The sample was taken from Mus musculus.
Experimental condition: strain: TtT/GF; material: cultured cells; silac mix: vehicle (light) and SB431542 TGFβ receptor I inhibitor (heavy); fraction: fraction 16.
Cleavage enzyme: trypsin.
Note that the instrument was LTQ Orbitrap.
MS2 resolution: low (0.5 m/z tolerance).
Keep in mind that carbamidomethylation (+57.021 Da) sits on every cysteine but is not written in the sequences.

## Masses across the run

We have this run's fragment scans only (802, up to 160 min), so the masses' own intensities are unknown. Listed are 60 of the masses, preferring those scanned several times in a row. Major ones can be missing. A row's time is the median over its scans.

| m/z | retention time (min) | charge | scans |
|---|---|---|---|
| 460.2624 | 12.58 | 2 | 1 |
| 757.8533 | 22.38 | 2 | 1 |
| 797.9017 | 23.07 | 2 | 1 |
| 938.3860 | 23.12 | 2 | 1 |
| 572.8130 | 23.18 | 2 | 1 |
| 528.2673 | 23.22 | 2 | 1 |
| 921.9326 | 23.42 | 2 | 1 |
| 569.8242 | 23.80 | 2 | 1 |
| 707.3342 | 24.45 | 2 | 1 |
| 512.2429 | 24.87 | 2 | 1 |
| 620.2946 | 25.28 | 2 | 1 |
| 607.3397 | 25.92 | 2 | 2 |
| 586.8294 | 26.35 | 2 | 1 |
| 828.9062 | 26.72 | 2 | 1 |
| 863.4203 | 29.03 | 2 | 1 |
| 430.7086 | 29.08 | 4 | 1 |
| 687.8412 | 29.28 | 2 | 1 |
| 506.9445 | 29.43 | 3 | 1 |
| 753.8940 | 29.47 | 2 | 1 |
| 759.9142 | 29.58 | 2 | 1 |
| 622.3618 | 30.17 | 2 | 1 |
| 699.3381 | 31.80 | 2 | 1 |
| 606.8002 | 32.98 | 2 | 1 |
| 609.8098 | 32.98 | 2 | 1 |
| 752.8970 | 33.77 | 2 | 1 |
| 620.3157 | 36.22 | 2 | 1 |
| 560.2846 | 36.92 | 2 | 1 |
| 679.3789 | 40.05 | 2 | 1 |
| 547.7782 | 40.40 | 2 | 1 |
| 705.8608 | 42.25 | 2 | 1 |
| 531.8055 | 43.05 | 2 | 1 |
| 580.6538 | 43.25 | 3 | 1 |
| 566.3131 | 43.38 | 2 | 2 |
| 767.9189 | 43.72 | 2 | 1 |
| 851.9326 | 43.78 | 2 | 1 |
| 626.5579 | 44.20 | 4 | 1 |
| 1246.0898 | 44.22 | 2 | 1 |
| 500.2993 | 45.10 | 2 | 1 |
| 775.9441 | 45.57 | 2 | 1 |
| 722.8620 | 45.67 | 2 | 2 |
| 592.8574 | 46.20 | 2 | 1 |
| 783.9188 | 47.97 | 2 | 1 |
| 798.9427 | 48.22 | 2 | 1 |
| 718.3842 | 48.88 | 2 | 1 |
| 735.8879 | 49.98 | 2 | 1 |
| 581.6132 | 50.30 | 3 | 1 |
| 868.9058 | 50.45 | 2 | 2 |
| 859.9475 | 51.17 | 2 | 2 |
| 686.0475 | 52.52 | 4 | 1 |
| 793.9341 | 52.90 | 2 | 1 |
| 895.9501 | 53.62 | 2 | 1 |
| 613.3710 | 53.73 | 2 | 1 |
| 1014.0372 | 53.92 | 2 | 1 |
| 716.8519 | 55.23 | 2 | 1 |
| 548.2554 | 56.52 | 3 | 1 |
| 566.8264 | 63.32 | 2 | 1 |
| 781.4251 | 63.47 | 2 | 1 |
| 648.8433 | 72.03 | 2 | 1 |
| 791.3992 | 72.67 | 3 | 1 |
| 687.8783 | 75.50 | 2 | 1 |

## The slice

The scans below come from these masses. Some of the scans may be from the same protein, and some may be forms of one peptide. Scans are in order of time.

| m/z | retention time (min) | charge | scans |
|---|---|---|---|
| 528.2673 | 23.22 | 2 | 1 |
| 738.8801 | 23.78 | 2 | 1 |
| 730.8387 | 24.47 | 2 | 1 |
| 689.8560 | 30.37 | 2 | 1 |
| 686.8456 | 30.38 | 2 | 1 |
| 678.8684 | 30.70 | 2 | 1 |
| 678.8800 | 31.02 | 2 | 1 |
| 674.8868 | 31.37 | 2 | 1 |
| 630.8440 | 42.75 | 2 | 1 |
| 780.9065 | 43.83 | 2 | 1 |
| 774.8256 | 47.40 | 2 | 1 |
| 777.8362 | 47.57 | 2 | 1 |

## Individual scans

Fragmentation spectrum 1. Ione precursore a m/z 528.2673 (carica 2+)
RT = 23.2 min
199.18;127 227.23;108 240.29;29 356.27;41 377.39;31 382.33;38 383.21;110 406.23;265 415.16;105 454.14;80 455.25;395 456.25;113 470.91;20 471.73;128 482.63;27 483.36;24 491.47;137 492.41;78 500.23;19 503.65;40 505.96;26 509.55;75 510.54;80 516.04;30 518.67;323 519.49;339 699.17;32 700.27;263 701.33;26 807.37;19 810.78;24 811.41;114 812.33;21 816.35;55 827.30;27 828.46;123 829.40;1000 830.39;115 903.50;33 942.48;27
Top candidate: LIEYCHSK(+6)
Conf.: almost certain, 99%
Peak labels:
240.29	y2
377.39	y3
700.27	y5
829.40	y6
415.16	y6²⁺
942.48	y7
471.73	y7²⁺
227.23	b2
356.27	b3
816.35	b6
903.50	b7
811.41	y6-H2O
406.23	y6-H2O²⁺
199.18	a2
519.49	parent-H2O²⁺
701.33	y5+i
830.39	y6+i

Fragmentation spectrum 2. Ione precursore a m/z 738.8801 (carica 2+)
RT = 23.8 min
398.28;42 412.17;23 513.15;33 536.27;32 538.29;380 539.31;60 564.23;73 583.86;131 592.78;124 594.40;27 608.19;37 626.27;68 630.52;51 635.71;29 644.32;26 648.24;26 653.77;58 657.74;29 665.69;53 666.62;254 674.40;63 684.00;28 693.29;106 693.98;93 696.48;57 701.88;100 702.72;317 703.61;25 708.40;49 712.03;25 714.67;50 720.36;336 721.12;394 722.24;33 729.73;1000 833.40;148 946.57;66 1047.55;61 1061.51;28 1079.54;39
Top candidate: EYHTLHQAVSSAK(+6)
Conf.: almost certain, 99%
Peak labels:
398.28	y4
696.48	y7
833.40	y8
946.57	y9
1047.55	y10
592.78	y11²⁺
674.40	y12²⁺
644.32	b5
1079.54	b9
412.17	b3-H2O
513.15	b4-H2O
626.27	b5-H2O
1061.51	b9-H2O
583.86	b10²⁺ or y11-H2O²⁺
729.73	parent-H2O²⁺

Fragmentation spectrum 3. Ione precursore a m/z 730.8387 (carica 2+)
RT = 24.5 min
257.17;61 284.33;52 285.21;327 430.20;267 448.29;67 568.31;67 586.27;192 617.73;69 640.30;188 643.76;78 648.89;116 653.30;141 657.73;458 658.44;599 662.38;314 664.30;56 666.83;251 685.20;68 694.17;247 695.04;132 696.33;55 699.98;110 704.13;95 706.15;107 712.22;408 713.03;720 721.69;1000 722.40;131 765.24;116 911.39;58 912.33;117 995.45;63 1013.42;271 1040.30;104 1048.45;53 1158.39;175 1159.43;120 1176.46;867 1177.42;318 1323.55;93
Top candidate: HFYTFTNEHHK
Conf.: almost certain, 99%
Peak labels:
664.30	y5
765.24	y6
912.33	y7
1013.42	y8
1176.46	y9
1323.55	y10
662.38	y10²⁺
285.21	b2
696.33	b5
911.39	b7
1040.30	b8
657.73	b10²⁺
995.45	y8-H2O
1158.39	y9-H2O
653.30	y10-H2O²⁺
430.20	b3-H2O
648.89	b10-H2O²⁺
257.17	a2
721.69	parent-H2O²⁺

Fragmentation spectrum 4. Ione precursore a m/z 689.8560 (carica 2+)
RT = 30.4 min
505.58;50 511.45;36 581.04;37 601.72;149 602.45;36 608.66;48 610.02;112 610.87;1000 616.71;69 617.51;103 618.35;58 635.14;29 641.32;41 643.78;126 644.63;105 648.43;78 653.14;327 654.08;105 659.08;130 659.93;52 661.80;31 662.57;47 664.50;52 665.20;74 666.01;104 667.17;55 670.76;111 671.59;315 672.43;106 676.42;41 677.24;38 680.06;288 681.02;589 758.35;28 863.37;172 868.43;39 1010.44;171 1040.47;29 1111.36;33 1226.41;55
Top candidate: ASPLFSQHTAADK(+6)
Conf.: almost certain, 99%
Peak labels:
648.43	y6
863.37	y8
1010.44	y9
610.87	y11²⁺
868.43	b8
1040.47	b10
1111.36	b11
1226.41	b12
758.35	y7-H2O
601.72	y11-H2O²⁺
681.02	parent-H2O²⁺

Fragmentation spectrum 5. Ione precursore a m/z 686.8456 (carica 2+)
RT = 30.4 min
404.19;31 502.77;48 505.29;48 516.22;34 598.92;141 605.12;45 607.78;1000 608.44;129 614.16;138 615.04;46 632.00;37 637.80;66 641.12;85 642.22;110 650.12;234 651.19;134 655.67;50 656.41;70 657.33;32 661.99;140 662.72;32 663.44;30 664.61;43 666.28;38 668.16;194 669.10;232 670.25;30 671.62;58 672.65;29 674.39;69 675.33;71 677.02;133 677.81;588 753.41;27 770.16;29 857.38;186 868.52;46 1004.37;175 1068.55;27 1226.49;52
Against scan 4, the neutral mass is about 6.02 Da lighter. Recurring here: that scan's b8 and b12. Moved by the same mass, divided by the ion's charge: that scan's y6 to 642.22, y8 to 857.38, y9 to 1004.37, y11²⁺ to 607.78.
Top candidate: ASPLFSQHTAADK
Conf.: almost certain, 99%
Peak labels:
404.19	y4
505.29	y5
642.22	y6
857.38	y8
1004.37	y9
502.77	y9²⁺
607.78	y11²⁺
516.22	b5
868.52	b8
1226.49	b12
753.41	y7-NH3
598.92	y11-H2O²⁺
677.81	parent-H2O²⁺

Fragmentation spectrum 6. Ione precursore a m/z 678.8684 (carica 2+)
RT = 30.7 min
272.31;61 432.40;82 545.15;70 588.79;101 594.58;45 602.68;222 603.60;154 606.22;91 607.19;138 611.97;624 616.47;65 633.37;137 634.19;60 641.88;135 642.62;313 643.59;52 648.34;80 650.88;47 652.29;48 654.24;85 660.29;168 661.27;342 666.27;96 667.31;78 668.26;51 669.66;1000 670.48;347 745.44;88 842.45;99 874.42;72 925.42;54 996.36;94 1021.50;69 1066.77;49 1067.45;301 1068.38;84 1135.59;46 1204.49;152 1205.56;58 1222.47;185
Top candidate: K(+6)SNFEEALAAHK(+6)
Conf.: almost certain, 99%
Peak labels:
432.40	y4
545.15	y5
616.47	y6
745.44	y7
874.42	y8
1021.50	y9
1135.59	y10
1222.47	y11
925.42	b8
996.36	b9
1067.45	b10
1204.49	b11
602.68	b11²⁺ or y11-H2O²⁺
611.97	y11²⁺ or b5
669.66	parent-H2O²⁺
1068.38	b10+i

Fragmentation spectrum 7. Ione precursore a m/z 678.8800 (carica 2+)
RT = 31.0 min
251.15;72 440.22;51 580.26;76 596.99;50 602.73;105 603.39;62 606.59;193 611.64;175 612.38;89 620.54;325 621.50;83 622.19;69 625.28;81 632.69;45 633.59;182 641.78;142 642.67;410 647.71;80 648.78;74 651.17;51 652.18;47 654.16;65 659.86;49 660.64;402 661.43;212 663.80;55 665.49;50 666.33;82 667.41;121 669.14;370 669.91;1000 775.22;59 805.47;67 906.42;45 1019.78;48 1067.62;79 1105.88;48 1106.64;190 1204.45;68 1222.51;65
Top candidate: IHSLTHLDSVTK(+6)
Conf.: almost certain, 99%
Peak labels:
440.22	y4
805.47	y7
906.42	y8
1019.78	y9
1106.64	y10
251.15	b2
1204.45	b11
602.73	b11²⁺
669.91	parent-H2O²⁺

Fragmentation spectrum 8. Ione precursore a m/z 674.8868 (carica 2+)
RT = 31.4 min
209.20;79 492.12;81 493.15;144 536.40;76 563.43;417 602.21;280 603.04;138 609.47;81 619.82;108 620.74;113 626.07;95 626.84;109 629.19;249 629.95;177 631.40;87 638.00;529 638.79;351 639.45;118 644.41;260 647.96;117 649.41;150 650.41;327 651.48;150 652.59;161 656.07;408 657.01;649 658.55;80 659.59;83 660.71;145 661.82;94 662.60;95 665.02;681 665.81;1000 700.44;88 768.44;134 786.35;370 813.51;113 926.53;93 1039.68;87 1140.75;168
Top candidate: AHTLILHPPSEK(+6)
Conf.: almost certain, 99%
Peak labels:
563.43	y5
700.44	y6
813.51	y7
926.53	y8
1039.68	y9
1140.75	y10
639.45	y11²⁺
209.20	b2
536.40	b5
649.41	b6
631.40	b6-H2O
768.44	b7-H2O
665.81	parent-H2O²⁺

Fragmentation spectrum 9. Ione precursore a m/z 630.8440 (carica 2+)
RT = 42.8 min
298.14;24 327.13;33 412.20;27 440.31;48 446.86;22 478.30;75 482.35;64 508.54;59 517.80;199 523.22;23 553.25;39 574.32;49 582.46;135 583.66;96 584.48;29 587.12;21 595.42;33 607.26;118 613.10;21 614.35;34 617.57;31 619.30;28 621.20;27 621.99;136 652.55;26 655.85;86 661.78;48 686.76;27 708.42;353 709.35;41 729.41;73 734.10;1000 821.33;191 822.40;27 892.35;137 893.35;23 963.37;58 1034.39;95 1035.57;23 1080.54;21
Top candidate: ILAAALTECHR(+6)
Conf.: almost certain, 99%
Peak labels:
478.30	y3
607.26	y4
708.42	y5
821.33	y6
892.35	y7
446.86	y7²⁺
963.37	y8
482.35	y8²⁺
1034.39	y9
517.80	y9²⁺
574.32	y10²⁺
298.14	b3
440.31	b5
553.25	b6
1080.54	b10
412.20	a5
621.99	parent-H2O²⁺
709.35	y5+i
822.40	y6+i
893.35	y7+i
1035.57	y9+i

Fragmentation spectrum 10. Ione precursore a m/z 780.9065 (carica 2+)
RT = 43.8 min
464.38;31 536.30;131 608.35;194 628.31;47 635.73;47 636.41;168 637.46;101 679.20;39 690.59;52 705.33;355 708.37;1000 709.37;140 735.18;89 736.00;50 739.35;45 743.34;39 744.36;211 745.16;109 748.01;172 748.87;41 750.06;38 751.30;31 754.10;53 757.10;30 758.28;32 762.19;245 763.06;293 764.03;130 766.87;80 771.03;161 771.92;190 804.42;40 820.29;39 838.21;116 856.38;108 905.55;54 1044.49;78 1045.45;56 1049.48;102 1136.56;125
Top candidate: GTEHSGSTVPSILNR(+6)
Conf.: almost certain, 99%
Peak labels:
608.35	y5
705.33	y6
804.42	y7
905.55	y8
1049.48	y10
1136.56	y11
757.10	b8
856.38	b9
739.35	b8-H2O
838.21	b9-H2O
771.92	parent-H2O²⁺

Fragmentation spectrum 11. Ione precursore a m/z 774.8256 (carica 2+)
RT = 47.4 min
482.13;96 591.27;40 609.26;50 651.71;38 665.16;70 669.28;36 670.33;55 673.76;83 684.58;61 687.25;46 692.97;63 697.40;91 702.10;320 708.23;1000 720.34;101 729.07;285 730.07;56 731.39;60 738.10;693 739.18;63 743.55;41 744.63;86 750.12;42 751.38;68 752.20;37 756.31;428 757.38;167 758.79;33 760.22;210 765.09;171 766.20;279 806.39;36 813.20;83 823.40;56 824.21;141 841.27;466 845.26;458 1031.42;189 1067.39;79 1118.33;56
Top candidate: AMNNSWHPECFR
Conf.: almost certain, 99%
Peak labels:
482.13	y3
708.23	y5
845.26	y6
1031.42	y7
1118.33	y8
673.76	y10²⁺
841.27	b7
1067.39	b9
687.25	b6-NH3
823.40	b7-H2O
824.21	b7-NH3

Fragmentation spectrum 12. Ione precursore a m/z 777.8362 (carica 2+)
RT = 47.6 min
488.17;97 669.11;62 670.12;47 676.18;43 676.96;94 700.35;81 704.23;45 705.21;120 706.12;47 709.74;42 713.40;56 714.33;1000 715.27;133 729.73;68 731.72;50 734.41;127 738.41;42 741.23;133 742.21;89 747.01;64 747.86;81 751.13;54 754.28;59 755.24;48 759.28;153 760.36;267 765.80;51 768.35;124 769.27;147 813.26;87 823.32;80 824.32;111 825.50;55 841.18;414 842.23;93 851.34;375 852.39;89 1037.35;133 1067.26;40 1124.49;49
Relative to scan 11, this peptide measures about 6.02 Da heavier. The peaks in common include that scan's b7 and b9. Moved by the same mass: scan 11's y3 to 488.17, y5 to 714.33, y6 to 851.34, y7 to 1037.35, y8 to 1124.49.
Top candidate: AMNNSWHPECFR(+6)
Conf.: almost certain, 99%
Peak labels:
488.17	y3
714.33	y5
851.34	y6
1037.35	y7
1124.49	y8
676.96	y10²⁺
704.23	b6
841.18	b7
1067.26	b9
823.32	b7-H2O
824.32	b7-NH3
676.18	a6
813.26	a7
715.27	y5+i
825.50	b7-NH3+i
842.23	b7+i
852.39	y6+i

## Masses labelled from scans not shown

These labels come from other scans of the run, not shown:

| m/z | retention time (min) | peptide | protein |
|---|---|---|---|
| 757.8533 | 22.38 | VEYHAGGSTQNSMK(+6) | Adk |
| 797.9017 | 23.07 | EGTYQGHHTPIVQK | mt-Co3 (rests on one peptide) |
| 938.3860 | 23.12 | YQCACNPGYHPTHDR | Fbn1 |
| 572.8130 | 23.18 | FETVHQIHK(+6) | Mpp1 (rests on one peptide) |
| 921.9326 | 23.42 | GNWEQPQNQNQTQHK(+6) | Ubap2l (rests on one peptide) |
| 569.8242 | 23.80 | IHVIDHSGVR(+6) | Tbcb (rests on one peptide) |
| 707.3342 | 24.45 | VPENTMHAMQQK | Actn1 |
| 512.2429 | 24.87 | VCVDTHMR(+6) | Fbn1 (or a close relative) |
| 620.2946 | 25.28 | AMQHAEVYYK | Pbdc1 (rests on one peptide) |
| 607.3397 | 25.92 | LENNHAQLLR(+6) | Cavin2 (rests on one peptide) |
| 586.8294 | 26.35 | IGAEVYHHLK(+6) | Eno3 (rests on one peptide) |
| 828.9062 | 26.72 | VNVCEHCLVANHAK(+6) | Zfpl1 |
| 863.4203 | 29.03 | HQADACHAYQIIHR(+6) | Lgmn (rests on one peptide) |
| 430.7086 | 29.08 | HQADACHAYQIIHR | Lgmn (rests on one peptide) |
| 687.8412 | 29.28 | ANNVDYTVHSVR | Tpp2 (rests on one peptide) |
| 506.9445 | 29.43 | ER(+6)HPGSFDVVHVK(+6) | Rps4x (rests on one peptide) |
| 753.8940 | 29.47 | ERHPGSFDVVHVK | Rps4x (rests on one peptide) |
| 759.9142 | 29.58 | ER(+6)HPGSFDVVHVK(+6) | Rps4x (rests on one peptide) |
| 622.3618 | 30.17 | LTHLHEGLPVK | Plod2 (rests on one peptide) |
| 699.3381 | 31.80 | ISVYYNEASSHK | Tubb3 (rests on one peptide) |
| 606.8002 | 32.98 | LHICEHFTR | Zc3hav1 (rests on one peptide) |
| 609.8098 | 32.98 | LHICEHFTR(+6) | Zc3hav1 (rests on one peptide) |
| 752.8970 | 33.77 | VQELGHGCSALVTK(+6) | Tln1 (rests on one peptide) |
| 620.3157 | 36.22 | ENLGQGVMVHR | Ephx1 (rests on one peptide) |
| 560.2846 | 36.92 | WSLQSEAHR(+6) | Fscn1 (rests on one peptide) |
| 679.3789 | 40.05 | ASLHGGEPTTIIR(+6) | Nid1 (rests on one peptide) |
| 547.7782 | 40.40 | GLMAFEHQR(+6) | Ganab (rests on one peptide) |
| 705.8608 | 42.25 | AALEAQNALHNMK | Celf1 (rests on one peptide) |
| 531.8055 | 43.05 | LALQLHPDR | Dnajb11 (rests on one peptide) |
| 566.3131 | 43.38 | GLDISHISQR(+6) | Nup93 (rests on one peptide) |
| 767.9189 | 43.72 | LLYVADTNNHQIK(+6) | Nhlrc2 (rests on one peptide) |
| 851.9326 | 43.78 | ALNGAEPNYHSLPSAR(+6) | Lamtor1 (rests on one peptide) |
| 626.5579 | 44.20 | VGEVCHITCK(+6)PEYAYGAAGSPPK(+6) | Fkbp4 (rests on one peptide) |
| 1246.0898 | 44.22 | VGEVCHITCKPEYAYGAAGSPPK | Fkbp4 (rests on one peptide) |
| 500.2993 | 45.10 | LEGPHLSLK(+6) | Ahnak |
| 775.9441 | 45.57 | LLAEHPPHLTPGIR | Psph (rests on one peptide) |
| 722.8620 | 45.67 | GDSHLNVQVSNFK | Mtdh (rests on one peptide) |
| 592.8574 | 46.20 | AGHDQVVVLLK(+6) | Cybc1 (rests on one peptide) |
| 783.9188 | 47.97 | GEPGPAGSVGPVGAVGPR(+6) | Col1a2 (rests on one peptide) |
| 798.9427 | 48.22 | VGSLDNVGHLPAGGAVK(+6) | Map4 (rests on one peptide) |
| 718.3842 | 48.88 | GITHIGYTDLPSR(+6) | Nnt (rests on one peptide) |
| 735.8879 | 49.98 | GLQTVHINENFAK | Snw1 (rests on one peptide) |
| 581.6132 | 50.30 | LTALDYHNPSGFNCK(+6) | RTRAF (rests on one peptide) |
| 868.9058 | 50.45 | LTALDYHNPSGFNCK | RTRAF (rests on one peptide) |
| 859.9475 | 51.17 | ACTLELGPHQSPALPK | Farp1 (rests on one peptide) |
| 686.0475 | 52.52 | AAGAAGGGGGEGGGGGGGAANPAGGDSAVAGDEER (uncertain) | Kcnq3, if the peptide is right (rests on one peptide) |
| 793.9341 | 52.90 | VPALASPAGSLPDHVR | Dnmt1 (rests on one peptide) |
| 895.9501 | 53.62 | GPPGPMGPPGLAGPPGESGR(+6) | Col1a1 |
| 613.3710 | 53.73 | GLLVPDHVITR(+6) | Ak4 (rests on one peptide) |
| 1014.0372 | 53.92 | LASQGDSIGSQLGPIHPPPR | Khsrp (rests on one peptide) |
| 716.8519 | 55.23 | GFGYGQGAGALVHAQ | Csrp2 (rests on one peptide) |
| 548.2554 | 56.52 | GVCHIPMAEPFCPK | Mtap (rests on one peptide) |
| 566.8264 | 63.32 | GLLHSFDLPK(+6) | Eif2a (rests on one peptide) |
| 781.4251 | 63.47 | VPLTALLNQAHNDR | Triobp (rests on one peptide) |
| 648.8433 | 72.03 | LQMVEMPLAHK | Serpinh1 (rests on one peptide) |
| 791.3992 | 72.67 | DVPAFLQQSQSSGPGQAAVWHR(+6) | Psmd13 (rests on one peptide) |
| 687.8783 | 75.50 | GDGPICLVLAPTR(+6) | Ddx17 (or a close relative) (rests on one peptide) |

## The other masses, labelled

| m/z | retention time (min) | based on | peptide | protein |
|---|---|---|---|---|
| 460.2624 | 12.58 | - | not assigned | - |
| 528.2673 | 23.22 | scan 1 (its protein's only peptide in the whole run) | LIEYCHSK(+6) | Akr1b1 (rests on one peptide) |
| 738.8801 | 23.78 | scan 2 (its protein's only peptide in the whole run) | EYHTLHQAVSSAK(+6) | Rnf213 (rests on one peptide) |
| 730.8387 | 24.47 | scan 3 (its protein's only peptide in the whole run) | HFYTFTNEHHK | Dis3 (rests on one peptide) |
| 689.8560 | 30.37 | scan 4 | ASPLFSQHTAADK(+6) | Tsr1 |
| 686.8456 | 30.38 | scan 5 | ASPLFSQHTAADK | Tsr1 |
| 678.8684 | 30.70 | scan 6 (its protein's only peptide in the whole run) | K(+6)SNFEEALAAHK(+6) | P4hb (rests on one peptide) |
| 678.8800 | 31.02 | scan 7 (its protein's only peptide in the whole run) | IHSLTHLDSVTK(+6) | Brcc3 (rests on one peptide) |
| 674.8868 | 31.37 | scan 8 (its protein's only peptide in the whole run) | AHTLILHPPSEK(+6) | Atp13a1 (rests on one peptide) |
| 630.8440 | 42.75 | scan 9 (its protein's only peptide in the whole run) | ILAAALTECHR(+6) | Rangap1 (rests on one peptide) |
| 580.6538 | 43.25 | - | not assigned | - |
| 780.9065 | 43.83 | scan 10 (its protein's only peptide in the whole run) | GTEHSGSTVPSILNR(+6) | Atp6v0a1 (rests on one peptide) |
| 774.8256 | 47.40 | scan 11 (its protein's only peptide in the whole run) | AMNNSWHPECFR | Lims1 (rests on one peptide) |
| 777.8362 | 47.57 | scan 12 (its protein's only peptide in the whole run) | AMNNSWHPECFR(+6) | Lims1 (rests on one peptide) |